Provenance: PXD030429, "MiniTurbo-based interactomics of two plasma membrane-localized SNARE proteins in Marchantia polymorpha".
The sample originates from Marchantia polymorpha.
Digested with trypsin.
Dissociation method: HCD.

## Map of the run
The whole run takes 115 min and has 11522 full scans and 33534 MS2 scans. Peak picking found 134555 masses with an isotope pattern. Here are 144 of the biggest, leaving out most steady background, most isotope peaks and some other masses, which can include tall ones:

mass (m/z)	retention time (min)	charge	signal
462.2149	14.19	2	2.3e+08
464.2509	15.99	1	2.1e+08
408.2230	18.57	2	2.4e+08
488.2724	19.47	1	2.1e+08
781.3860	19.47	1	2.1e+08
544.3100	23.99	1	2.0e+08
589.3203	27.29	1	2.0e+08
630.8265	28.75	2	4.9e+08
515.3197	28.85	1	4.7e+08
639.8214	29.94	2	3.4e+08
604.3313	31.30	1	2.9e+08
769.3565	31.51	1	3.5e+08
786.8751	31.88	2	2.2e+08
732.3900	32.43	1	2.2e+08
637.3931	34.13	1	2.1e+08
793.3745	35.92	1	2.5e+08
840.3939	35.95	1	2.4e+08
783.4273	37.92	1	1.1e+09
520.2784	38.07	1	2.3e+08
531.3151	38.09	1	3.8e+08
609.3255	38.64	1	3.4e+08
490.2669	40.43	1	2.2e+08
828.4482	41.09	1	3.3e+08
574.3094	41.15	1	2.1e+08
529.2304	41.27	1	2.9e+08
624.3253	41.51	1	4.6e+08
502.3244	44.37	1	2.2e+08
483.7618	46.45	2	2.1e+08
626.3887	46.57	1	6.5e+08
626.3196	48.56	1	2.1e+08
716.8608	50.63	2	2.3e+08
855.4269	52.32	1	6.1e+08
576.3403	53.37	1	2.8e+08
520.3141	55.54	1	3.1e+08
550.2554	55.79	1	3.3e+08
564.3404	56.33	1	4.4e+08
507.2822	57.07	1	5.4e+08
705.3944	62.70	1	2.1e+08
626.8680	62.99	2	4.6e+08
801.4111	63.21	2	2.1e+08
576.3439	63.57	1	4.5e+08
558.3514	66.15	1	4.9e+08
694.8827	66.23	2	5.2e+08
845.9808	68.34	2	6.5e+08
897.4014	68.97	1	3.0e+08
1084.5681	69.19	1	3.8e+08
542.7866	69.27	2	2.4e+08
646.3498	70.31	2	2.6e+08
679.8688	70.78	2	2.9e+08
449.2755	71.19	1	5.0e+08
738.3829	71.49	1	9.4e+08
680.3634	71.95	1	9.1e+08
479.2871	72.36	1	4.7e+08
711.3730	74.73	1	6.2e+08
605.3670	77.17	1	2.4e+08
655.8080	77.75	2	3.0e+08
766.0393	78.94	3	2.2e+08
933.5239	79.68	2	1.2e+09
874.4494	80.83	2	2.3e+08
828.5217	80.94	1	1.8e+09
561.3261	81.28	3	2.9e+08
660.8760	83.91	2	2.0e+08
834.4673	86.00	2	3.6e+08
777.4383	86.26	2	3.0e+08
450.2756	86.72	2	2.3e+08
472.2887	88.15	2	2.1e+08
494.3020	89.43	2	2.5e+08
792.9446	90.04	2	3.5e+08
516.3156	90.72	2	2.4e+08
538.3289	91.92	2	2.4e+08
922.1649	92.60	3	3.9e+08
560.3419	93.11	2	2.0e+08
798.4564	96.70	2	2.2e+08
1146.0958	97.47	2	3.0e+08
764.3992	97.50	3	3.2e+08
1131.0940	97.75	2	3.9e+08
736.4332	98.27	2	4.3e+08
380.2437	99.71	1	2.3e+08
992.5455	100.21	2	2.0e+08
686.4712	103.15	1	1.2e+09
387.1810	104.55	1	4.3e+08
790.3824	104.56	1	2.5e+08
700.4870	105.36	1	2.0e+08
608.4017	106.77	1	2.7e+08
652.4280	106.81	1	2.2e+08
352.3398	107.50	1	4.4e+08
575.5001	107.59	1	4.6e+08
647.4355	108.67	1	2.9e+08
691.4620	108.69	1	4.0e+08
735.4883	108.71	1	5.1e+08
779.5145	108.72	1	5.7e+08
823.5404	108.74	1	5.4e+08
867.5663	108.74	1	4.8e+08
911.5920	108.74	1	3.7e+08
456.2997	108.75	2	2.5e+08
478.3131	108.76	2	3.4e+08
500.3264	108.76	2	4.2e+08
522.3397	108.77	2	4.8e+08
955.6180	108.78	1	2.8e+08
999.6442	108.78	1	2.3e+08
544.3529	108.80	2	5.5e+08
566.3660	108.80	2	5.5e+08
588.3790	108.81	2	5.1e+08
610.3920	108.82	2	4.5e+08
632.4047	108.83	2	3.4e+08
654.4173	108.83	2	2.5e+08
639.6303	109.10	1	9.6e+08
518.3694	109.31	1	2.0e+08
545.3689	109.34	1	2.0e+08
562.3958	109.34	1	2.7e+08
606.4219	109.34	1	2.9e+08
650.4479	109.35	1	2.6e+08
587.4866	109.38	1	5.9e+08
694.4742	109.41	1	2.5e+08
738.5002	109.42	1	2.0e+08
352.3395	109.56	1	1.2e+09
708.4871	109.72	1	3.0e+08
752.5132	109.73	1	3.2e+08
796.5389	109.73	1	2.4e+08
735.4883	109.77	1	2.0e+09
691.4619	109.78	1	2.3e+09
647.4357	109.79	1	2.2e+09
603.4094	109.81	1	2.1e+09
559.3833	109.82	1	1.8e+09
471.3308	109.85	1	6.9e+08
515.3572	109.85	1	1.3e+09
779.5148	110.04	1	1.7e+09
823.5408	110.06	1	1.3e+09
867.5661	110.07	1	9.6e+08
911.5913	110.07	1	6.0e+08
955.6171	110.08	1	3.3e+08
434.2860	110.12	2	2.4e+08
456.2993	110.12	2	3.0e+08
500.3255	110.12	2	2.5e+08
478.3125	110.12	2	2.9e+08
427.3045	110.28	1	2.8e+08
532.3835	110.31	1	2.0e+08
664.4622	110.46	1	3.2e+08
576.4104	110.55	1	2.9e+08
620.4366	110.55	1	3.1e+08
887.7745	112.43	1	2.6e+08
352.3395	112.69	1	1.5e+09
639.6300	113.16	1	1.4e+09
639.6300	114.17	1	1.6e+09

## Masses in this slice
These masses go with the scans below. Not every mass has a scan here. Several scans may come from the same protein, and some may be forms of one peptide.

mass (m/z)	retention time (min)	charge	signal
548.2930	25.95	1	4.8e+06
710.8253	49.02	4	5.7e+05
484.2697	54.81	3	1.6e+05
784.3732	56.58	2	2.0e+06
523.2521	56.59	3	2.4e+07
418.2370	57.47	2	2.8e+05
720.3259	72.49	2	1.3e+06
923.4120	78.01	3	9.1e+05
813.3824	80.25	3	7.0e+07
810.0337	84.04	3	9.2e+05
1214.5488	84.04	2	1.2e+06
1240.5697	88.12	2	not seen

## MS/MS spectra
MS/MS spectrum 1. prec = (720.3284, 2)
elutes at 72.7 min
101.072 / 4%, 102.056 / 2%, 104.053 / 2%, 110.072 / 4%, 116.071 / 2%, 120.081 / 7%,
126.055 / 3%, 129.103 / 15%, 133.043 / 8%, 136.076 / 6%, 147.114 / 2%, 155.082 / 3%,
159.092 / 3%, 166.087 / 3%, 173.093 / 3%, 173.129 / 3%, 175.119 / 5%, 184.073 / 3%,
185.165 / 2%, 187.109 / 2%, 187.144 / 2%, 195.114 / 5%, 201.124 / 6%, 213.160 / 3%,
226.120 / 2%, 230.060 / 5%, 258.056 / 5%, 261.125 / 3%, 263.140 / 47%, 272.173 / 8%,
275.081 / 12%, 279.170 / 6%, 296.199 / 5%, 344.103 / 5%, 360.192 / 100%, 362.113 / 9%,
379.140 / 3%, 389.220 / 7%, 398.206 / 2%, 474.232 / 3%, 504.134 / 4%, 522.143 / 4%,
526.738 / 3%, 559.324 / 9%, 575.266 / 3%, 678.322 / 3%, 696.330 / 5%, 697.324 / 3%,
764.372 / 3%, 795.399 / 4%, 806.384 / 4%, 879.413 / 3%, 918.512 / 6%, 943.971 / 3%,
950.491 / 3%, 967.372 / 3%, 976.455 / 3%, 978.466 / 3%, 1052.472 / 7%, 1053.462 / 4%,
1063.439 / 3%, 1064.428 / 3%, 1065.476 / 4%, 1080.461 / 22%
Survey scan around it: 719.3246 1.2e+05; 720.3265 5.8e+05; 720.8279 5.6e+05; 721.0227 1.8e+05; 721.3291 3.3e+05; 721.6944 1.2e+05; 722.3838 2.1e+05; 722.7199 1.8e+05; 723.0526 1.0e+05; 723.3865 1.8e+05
Explained peaks:
y1	166.087
y2	263.140
y3	360.192
y8	918.512
b2	275.081
b3	362.113
b4	522.143
b8	967.372
b9	1080.461
b2-NH3	258.056
b3-H2O	344.103
b4-H2O	504.134
b9-NH3	1063.439
a1	133.043
a9	1052.472
internal PP	195.114
internal PY	261.125
internal PYK	389.220
internal PYKGL	559.324
F immonium	120.081
Y immonium	136.076
Suggested sequence: C[+57.0215]NSC[+57.0215]PYKGLPPF
Match confidence: firm, 99%

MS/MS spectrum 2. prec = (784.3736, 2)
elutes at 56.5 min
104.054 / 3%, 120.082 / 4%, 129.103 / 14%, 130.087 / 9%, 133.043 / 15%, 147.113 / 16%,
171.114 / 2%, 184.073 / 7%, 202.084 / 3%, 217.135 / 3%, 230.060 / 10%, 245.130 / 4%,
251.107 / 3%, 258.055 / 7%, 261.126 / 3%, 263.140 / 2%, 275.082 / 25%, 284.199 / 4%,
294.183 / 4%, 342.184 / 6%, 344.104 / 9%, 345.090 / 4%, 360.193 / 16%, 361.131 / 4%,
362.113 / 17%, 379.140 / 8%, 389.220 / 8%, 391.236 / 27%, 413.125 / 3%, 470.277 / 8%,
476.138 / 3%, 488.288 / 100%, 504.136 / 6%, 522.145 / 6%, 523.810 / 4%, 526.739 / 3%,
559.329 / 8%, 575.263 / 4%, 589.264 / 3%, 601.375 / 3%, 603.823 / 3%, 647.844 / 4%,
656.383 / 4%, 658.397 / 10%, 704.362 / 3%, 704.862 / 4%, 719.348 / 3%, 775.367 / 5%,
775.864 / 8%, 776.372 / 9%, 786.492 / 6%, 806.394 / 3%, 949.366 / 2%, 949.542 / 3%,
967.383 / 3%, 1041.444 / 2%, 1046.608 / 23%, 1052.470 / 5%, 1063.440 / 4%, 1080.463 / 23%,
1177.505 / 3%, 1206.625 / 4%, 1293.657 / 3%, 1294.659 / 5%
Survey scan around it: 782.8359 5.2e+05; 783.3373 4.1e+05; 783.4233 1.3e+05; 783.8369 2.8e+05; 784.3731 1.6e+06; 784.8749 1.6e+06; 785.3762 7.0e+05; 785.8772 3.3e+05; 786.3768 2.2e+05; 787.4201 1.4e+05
Compared with scan 1, the neutral mass is about 128.09 Da heavier. Shared peaks include scan 1's b2, b3, b4, b8 and b9. Moved by the same mass: that scan's y1 to 294.183 (y2 here), y2 to 391.236 (y3 here), y3 to 488.288 (y4 here), y8 to 1046.608 (y9 here).
Explained peaks:
y1	147.113
y2	294.183
y3	391.236
y4	488.288
y5	601.375
y6	658.397
y7	786.492
y8	949.542
y9	1046.608
y9++	523.810
y10	1206.625
y10++	603.823
y11	1293.657
y12++	704.362
b2	275.082
b3	362.113
b4	522.145
b8	967.383
b9	1080.463
b10	1177.505
b10++	589.264
y1-H2O	129.103
y1-NH3	130.087
y4-H2O	470.277
b2-NH3	258.055
b3-H2O	344.104
b3-NH3	345.090
b4-H2O	504.136
b8-H2O	949.366
b9-NH3	1063.440
a1	133.043
a9	1052.470
precursor-H2O++	775.367
precursor-NH3++	775.864
internal GL	171.114
internal NS-H2O	184.073
internal NS	202.084
internal PF-CO	217.135
internal PF	245.130
internal PY	261.126
internal PPF	342.184
internal PYK	389.220
internal PYKGL	559.329
internal PYKGLP	656.383
F immonium	120.082
y12++ isotope	704.862
precursor-NH3++ isotope	776.372
y11 isotope	1294.659
Suggested sequence: C[+57.0215]NSC[+57.0215]PYKGLPPFK
Match confidence: firm, 99%

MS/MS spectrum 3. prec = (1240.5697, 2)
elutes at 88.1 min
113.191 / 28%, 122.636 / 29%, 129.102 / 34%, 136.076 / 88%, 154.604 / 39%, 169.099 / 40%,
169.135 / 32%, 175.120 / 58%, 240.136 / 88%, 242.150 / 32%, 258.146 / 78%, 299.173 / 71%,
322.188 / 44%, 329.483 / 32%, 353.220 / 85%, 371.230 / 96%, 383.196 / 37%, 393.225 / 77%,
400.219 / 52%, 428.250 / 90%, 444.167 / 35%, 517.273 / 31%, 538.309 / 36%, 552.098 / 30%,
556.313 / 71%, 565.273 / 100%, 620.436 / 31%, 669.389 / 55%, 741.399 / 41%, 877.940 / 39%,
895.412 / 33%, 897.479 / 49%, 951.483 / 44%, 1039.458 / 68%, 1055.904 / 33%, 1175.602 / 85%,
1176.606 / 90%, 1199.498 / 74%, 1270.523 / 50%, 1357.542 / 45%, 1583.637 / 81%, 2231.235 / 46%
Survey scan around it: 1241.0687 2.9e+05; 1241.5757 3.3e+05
Explained peaks:
y1	175.120
y2	322.188
y3	393.225
y5	565.273
y8	895.412
y10	1039.458
y11	1199.498
y12	1270.523
y13	1357.542
y15	1583.637
b2	258.146
b3	371.230
b4	428.250
b5	556.313
b6	669.389
b8	897.479
b2-H2O	240.136
b3-H2O	353.220
b5-H2O	538.309
a1	129.102
internal QI	242.150
internal LGQ	299.173
internal TLGQ	400.219
Suggested sequence: [+43.0058]-LTLGQINNPESAC[+57.0215]GSC[+57.0215]GLGDAFR
Match confidence: good, 90%

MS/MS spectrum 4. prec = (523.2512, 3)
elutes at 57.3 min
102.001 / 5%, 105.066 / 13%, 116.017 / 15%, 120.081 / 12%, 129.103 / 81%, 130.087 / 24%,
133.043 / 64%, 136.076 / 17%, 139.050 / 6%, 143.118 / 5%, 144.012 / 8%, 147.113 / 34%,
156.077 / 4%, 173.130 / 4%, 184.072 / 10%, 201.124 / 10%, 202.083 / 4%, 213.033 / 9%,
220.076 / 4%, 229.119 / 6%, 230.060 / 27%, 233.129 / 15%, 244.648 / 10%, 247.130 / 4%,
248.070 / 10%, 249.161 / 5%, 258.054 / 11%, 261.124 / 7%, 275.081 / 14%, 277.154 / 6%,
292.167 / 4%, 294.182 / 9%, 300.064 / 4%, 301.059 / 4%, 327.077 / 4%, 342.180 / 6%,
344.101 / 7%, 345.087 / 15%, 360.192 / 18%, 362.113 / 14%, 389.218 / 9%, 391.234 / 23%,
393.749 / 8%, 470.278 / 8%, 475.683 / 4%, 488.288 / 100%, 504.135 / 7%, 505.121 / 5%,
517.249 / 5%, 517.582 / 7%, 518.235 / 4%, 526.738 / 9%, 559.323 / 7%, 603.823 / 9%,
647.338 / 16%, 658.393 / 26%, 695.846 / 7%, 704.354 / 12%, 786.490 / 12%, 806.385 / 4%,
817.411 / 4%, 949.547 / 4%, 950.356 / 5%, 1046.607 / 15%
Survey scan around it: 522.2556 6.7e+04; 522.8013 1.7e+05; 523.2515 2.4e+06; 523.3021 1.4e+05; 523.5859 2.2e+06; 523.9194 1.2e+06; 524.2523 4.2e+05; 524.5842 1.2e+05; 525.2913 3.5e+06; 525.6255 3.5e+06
Same neutral mass as scan 2, in a different charge state. The peaks in common include that scan's y3, y4, y6, y7, y8, y9, y10++ and y12++.
Explained peaks:
y1	147.113
y2	294.182
y3	391.234
y4	488.288
y4++	244.648
y6	658.393
y7	786.490
y7++	393.749
y8	949.547
y9	1046.607
y10++	603.823
y11++	647.338
y12++	704.354
b2	275.081
b3	362.113
y1-H2O	129.103
y1-NH3	130.087
y2-NH3	277.154
y4-H2O	470.278
y12-NH3++	695.846
b2-NH3	258.054
b3-H2O	344.101
b3-NH3	345.087
b4-H2O	504.135
b4-NH3	505.121
b8-NH3	950.356
b8-NH3++	475.683
a1	133.043
precursor-H2O+++	517.249
precursor-NH3+++	517.582
internal NS-H2O	184.072
internal NS	202.083
internal SC[+57.0215]-CO	220.076
internal SC[+57.0215]-H2O	230.060
internal PY-CO	233.129
internal SC[+57.0215]	248.070
internal PY	261.124
internal YK	292.167
internal PPF	342.180
internal PYK	389.218
internal PYKGL	559.323
F immonium	120.081
Y immonium	136.076
Suggested sequence: C[+57.0215]NSC[+57.0215]PYKGLPPFK
Match confidence: firm, 99%

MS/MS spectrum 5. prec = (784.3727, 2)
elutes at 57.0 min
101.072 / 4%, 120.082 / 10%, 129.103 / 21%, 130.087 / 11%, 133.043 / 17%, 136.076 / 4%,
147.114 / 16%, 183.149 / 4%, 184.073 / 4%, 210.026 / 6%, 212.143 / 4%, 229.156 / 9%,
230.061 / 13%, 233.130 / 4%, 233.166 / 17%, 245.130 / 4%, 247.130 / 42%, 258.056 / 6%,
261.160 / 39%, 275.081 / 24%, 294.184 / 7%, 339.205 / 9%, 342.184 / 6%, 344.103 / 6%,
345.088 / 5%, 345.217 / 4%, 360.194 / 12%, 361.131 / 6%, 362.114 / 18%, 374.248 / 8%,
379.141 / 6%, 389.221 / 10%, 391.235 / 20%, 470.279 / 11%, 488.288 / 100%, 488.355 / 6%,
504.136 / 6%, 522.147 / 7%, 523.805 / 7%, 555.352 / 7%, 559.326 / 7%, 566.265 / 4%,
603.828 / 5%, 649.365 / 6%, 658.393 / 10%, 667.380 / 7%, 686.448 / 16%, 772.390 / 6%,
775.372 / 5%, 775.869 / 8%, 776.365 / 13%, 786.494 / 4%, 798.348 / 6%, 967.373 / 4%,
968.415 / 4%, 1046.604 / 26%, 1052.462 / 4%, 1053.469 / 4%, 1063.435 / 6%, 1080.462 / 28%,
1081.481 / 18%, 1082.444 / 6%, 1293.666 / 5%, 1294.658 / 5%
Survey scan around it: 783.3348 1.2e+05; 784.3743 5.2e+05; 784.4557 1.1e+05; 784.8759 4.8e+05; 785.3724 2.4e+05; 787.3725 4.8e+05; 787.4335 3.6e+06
Same neutral mass as scan 4, at another charge and at about the same time. The peaks in common include that scan's y1, y2, y3, y4, y6, y7, y9 and y10++.
Explained peaks:
y1	147.114
y2	294.184
y3	391.235
y4	488.288
y6	658.393
y7	786.494
y9	1046.604
y9++	523.805
y10++	603.828
y11	1293.666
b2	275.081
b3	362.114
b4	522.147
b8	967.373
b9	1080.462
y1-H2O	129.103
y1-NH3	130.087
y4-H2O	470.279
b2-NH3	258.056
b3-H2O	344.103
b3-NH3	345.088
b4-H2O	504.136
b9-NH3	1063.435
a1	133.043
a9	1052.462
precursor-H2O++	775.372
precursor-NH3++	775.869
internal PF	245.130
internal PPF	342.184
internal PYK	389.221
internal PYKGL	559.326
F immonium	120.082
Y immonium	136.076
precursor-NH3++ isotope	776.365
a9 isotope	1053.469
Suggested sequence: C[+57.0215]NSC[+57.0215]PYKGLPPFK
Match confidence: firm, 99%

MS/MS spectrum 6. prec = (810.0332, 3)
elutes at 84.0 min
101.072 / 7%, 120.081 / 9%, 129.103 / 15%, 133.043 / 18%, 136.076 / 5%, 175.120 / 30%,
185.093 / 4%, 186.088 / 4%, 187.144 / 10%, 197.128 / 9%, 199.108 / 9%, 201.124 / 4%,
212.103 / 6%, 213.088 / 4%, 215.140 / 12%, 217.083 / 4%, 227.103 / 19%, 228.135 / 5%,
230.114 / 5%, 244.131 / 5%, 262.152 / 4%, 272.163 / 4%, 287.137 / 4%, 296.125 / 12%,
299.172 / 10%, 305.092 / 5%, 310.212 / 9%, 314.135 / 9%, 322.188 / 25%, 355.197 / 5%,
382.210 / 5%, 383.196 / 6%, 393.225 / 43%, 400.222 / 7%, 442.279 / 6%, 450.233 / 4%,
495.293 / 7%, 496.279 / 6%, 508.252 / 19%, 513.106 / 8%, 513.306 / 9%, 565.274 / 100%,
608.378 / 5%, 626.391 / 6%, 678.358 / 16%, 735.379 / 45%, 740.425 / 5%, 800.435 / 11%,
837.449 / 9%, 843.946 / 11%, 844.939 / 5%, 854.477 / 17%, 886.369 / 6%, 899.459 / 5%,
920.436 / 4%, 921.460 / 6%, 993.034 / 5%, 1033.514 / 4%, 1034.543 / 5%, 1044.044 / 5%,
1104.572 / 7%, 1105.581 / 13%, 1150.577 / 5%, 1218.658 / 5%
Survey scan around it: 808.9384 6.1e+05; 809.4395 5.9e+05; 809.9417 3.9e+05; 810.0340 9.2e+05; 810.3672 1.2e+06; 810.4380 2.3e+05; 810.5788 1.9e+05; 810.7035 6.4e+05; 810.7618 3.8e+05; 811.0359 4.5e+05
Against scan 3, the neutral mass is about 52.05 Da lighter. The peaks in common include that scan's y1, y2, y3 and y5.
Explained peaks:
y1	175.120
y2	322.188
y3	393.225
y4	508.252
y5	565.274
y6	678.358
y7	735.379
y8	886.369
b2	215.140
b5	513.306
b6	626.391
b7	740.425
b8	854.477
b2-H2O	197.128
b3-H2O	310.212
b5-H2O	495.293
b5-NH3	496.279
b6-H2O	608.378
b8-NH3	837.449
b11-NH3	1150.577
a2	187.144
internal GQ	186.088
internal PE-CO	199.108
internal NP	212.103
internal ES	217.083
internal PE	227.103
internal IN	228.135
internal TLG	272.163
internal PES-H2O	296.125
internal LGQ	299.172
internal C[+57.0215]GS	305.092
internal PES	314.135
internal TLGQ	400.222
Q immonium	101.072
F immonium	120.081
C(cam) immonium	133.043
Suggested sequence: LTLGQINNPESAC[+57.0215]GSC[+47.9847]GLGDAFR
Match confidence: good, 90%

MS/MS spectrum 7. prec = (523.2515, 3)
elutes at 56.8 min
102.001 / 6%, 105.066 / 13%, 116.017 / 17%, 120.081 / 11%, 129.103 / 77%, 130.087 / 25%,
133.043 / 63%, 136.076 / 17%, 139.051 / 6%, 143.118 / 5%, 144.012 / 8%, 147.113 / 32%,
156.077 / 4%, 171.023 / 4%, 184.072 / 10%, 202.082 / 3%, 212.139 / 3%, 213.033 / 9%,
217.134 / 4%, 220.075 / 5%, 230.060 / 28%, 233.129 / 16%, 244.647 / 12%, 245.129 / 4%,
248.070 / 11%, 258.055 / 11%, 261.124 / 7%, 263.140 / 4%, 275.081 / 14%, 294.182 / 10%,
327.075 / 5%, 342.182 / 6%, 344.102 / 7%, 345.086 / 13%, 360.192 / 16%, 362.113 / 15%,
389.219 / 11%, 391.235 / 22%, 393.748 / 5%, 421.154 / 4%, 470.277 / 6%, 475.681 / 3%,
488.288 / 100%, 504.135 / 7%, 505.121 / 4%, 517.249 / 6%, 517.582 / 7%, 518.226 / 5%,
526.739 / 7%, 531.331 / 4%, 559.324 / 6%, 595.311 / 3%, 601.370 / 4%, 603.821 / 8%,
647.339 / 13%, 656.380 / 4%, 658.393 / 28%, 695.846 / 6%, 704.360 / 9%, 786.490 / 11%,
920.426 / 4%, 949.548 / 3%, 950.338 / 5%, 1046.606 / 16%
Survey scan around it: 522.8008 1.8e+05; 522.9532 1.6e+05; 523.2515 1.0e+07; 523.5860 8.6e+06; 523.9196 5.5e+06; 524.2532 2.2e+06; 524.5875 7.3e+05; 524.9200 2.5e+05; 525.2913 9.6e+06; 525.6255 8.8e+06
Same neutral mass as scan 2, at another charge and at about the same time. The peaks in common include that scan's y4, y5, y6, y7, y8, y9, y10++ and y12++.
Explained peaks:
y1	147.113
y2	294.182
y3	391.235
y4	488.288
y4++	244.647
y5	601.370
y6	658.393
y7	786.490
y7++	393.748
y8	949.548
y9	1046.606
y10++	603.821
y11++	647.339
y12++	704.360
b2	275.081
b3	362.113
y1-H2O	129.103
y1-NH3	130.087
y4-H2O	470.277
y10-NH3++	595.311
y12-NH3++	695.846
b2-NH3	258.055
b3-H2O	344.102
b3-NH3	345.086
b4-H2O	504.135
b4-NH3	505.121
b8-NH3++	475.681
a1	133.043
precursor-H2O+++	517.249
precursor-NH3+++	517.582
internal NS-H2O	184.072
internal NS	202.082
internal PF-CO	217.134
internal SC[+57.0215]-CO	220.075
internal SC[+57.0215]-H2O	230.060
internal PY-CO	233.129
internal PF	245.129
internal SC[+57.0215]	248.070
internal PY	261.124
internal PPF	342.182
internal PYK	389.219
internal C[+57.0215]PY	421.154
internal PYKGL	559.324
internal PYKGLP	656.380
F immonium	120.081
Y immonium	136.076
Suggested sequence: C[+57.0215]NSC[+57.0215]PYKGLPPFK
Match confidence: firm, 99%

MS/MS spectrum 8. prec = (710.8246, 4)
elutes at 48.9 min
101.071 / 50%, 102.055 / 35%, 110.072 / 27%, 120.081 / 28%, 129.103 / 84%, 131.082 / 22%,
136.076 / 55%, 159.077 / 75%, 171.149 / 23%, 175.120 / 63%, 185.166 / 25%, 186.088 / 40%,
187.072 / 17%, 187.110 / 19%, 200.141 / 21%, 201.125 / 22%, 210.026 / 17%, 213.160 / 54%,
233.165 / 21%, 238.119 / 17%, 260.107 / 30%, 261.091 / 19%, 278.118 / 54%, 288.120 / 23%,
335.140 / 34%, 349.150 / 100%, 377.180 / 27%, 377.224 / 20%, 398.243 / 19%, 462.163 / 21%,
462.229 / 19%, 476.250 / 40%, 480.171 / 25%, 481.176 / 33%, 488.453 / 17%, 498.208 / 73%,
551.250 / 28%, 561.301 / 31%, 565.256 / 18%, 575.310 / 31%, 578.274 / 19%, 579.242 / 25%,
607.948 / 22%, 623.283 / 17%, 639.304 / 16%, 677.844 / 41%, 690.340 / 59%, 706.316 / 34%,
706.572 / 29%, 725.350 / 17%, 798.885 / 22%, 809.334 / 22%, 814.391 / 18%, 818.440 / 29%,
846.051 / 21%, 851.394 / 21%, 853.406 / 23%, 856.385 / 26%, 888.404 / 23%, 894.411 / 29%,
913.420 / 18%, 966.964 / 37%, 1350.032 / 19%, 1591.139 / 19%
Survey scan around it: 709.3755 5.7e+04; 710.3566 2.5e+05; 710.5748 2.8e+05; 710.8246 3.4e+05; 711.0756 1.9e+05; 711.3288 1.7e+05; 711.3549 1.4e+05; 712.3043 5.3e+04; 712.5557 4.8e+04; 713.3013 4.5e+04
Explained peaks:
y1	175.120
y3	377.180
y4	476.250
y5	575.310
y6	690.340
y7	818.440
y13++	725.350
y14++	798.885
y15++	856.385
y22+++	851.394
y23+++	894.411
y24+++	913.420
b2	159.077
b3	288.120
b15+++	579.242
b14-NH3++	809.334
a2	131.082
precursor-NH3++++	706.316
Q immonium	101.071
E immonium	102.055
H immonium	110.072
F immonium	120.081
precursor-NH3++++ isotope	706.572
Suggested sequence: TGENGFKEHQDFDETSQAKDVVSDR at M+1
Match confidence: tentative, 55%
Lower-ranked matches: TGEN[+0.9840]GFKEHQDFDETSQAKDVVSDR [tentative, 40%]

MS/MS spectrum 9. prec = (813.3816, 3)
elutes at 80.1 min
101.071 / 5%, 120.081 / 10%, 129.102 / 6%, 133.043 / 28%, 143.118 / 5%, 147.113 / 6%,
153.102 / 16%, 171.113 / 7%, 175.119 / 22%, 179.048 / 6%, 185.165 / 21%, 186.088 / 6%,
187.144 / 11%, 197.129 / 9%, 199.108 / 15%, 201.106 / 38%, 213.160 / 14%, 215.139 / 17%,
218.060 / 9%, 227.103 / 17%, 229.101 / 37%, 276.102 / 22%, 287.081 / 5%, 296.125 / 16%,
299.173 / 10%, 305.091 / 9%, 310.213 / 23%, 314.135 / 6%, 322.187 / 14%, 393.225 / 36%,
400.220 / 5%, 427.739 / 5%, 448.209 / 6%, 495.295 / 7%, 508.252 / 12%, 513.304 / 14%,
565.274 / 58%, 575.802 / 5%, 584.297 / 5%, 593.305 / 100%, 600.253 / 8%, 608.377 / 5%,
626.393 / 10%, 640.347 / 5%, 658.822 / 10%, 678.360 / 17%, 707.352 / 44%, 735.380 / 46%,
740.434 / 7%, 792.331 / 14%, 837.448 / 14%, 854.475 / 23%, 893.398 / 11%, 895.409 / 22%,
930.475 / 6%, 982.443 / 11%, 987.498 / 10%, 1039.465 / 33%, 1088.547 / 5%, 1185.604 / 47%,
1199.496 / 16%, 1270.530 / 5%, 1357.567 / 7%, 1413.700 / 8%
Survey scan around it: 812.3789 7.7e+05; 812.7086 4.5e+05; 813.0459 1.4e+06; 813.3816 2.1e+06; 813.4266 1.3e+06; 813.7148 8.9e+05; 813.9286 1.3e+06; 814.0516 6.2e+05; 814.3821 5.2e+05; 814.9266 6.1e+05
Explained peaks:
y1	175.119
y2	322.187
y3	393.225
y4	508.252
y5	565.274
y6	678.360
y7	735.380
y8	895.409
y8++	448.209
y9	982.443
y10	1039.465
y11	1199.496
y11++	600.253
y12	1270.530
y13	1357.567
y15++	792.331
b2	215.139
b5	513.304
b6	626.393
b7	740.434
b8	854.475
b2-H2O	197.129
b3-H2O	310.213
b5-H2O	495.295
b6-H2O	608.377
b8-NH3	837.448
a2	187.144
internal LG-CO	143.118
internal LG	171.113
internal GQ	186.088
internal PE-CO	199.108
internal C[+57.0215]G	218.060
internal PE	227.103
internal C[+57.0215]GS-H2O	287.081
internal PES-H2O	296.125
internal LGQ	299.173
internal C[+57.0215]GS	305.091
internal PES	314.135
internal TLGQ	400.220
Q immonium	101.071
F immonium	120.081
C(cam) immonium	133.043
Suggested sequence: LTLGQINNPESAC[+57.0215]GSC[+57.0215]GLGDAFR at M+1
Match confidence: firm, 99%

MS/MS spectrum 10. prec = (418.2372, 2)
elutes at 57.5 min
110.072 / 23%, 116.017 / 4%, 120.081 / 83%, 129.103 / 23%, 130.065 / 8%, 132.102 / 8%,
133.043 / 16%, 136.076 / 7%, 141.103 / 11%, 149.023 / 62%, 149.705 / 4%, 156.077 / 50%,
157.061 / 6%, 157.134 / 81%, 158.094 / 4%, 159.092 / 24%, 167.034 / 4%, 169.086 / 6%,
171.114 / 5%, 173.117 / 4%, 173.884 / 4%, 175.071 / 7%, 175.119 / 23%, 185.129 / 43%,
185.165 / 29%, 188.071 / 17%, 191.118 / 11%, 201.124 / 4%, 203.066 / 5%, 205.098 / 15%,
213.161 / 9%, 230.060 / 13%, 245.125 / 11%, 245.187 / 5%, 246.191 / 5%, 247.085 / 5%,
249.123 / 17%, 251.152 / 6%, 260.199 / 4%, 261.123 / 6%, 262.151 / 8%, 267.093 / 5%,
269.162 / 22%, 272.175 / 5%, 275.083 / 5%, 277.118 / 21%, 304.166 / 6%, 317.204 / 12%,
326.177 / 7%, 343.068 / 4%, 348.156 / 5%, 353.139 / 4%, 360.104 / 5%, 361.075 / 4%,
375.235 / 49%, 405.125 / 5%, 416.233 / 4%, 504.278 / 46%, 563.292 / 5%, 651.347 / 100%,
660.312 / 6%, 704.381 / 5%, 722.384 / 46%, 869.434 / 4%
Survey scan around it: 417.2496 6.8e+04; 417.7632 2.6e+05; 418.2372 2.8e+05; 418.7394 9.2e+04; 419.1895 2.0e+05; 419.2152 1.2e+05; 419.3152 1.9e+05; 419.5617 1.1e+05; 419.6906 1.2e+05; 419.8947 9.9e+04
Explained peaks:
y1	175.119
y2	262.151
y3	375.235
y4	504.278
y5	651.347
y5++	326.177
y6	722.384
b2	185.129
y1-NH3	158.094
y2-NH3	245.125
a2	157.134
internal IS	201.124
internal FE-CO	249.123
internal FE	277.118
internal AFE	348.156
F immonium	120.081
Suggested sequence: LAFEISR
Match confidence: firm, 99%

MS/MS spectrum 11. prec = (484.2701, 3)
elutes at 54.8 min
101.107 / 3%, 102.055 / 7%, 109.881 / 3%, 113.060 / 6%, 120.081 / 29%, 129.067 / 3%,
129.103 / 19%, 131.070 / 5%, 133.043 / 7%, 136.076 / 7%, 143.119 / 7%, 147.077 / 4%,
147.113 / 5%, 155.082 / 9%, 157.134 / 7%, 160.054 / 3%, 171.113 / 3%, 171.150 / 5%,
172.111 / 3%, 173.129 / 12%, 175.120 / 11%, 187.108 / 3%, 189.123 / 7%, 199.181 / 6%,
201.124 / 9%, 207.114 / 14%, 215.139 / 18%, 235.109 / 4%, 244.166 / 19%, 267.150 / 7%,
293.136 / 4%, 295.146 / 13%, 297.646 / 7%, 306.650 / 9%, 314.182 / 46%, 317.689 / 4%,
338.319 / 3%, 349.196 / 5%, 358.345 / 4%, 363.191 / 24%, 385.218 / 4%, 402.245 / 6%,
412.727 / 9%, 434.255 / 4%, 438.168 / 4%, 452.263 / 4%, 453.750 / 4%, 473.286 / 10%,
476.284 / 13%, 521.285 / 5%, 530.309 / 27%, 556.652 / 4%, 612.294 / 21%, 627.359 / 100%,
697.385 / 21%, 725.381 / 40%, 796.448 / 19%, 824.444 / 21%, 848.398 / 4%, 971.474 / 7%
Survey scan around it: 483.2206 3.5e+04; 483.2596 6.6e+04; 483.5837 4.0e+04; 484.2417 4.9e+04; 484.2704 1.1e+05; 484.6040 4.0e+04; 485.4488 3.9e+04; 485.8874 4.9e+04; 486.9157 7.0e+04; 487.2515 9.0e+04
Explained peaks:
y1	175.120
y4	402.245
y5	473.286
y6	530.309
y7	627.359
y7++	314.182
b4	452.263
b5	612.294
b5++	306.650
b6	725.381
b6++	363.191
b7	824.444
b7++	412.727
y4-NH3	385.218
b4-H2O	434.255
b5-H2O++	297.646
a6	697.385
a7	796.448
internal GA	129.067
internal GL-CO	143.119
internal PG	155.082
internal GL	171.113
C(cam) immonium	133.043
Suggested sequence: RPPTC[+57.0215]LVPGAGLGR
Match confidence: firm, 99%

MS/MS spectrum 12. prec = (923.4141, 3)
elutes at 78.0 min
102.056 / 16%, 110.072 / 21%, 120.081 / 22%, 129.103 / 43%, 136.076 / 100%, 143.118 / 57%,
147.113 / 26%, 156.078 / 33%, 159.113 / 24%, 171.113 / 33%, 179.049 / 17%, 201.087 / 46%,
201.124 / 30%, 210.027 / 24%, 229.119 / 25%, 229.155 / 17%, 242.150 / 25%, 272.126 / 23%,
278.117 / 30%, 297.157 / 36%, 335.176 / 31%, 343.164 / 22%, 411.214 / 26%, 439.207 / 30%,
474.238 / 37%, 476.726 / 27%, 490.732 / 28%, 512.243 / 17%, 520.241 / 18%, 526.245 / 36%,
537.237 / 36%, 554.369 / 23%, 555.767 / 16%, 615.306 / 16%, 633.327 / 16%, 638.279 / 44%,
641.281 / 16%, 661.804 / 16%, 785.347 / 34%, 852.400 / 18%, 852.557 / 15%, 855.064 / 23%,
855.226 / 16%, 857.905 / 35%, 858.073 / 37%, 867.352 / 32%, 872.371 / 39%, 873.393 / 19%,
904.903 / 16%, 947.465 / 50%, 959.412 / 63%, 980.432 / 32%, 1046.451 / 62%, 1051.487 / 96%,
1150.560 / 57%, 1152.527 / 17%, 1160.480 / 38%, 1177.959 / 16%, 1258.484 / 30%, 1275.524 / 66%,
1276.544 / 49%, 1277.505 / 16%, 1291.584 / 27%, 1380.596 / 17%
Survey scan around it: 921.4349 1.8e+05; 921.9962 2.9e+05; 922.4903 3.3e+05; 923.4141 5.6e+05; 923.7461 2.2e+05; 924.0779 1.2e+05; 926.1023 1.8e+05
Explained peaks:
y1	147.113
y3	335.176
y5	537.237
y6	638.279
y7	785.347
y8	872.371
y9	959.412
y10	1046.451
y11	1160.480
y12	1275.524
b4	439.207
b8	867.352
b9	980.432
b9++	490.732
b10	1051.487
b10++	526.245
b11	1150.560
b13++	661.804
b18++	904.903
y1-H2O	129.103
y12-NH3	1258.484
b17-H2O++	852.400
a4	411.214
internal AV-CO	143.118
internal AV	171.113
internal DL-CO	201.124
internal DL	229.119
internal VGD	272.126
internal IDN	343.164
E immonium	102.056
H immonium	110.072
F immonium	120.081
Suggested sequence: GPHFPSEDLAVGDGIDNSSSFTSDGMK at M+1
Match confidence: firm, 99%

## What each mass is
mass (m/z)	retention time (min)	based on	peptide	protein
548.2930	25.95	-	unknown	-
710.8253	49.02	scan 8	TGENGFKEHQDFDETSQAKDVVSDR at M+1 (uncertain)	carnosine N-methyltransferase (A0A176WM30)
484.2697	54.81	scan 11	RPPTC[+57.0215]LVPGAGLGR	carnosine N-methyltransferase (A0A176WM30)
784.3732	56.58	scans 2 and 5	C[+57.0215]NSC[+57.0215]PYKGLPPFK	Anamorsin homolog (A0AAF6BI97)
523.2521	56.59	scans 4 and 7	C[+57.0215]NSC[+57.0215]PYKGLPPFK	Anamorsin homolog (A0AAF6BI97)
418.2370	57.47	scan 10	LAFEISR	carnosine N-methyltransferase (A0A176WM30)
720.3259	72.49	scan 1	C[+57.0215]NSC[+57.0215]PYKGLPPF	Anamorsin homolog (A0AAF6BI97)
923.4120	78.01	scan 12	GPHFPSEDLAVGDGIDNSSSFTSDGMK at M+1	carnosine N-methyltransferase (A0A176WM30)
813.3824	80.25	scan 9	LTLGQINNPESAC[+57.0215]GSC[+57.0215]GLGDAFR at M+1	Anamorsin homolog (A0AAF6BI97)
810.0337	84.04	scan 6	LTLGQINNPESAC[+57.0215]GSC[+47.9847]GLGDAFR	Anamorsin homolog (A0AAF6BI97)
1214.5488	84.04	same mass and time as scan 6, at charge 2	LTLGQINNPESAC[+57.0215]GSC[+47.9847]GLGDAFR	Anamorsin homolog (A0AAF6BI97)
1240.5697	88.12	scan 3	[+43.0058]-LTLGQINNPESAC[+57.0215]GSC[+57.0215]GLGDAFR	Anamorsin homolog (A0AAF6BI97)

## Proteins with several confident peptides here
- Scans 1, 2, 3, 4, 5, 6, 7 and 9: 3 peptides of Anamorsin homolog (Mp_5g14280, A0AAF6BI97). These scans cover residues 285-320 of its 336 residues.
- Scans 8, 10, 11 and 12: 4 peptides of carnosine N-methyltransferase (AXG93_3822s1430, A0A176WM30). These scans cover residues 117-143, 205-229 and 325-345 of its 628 residues.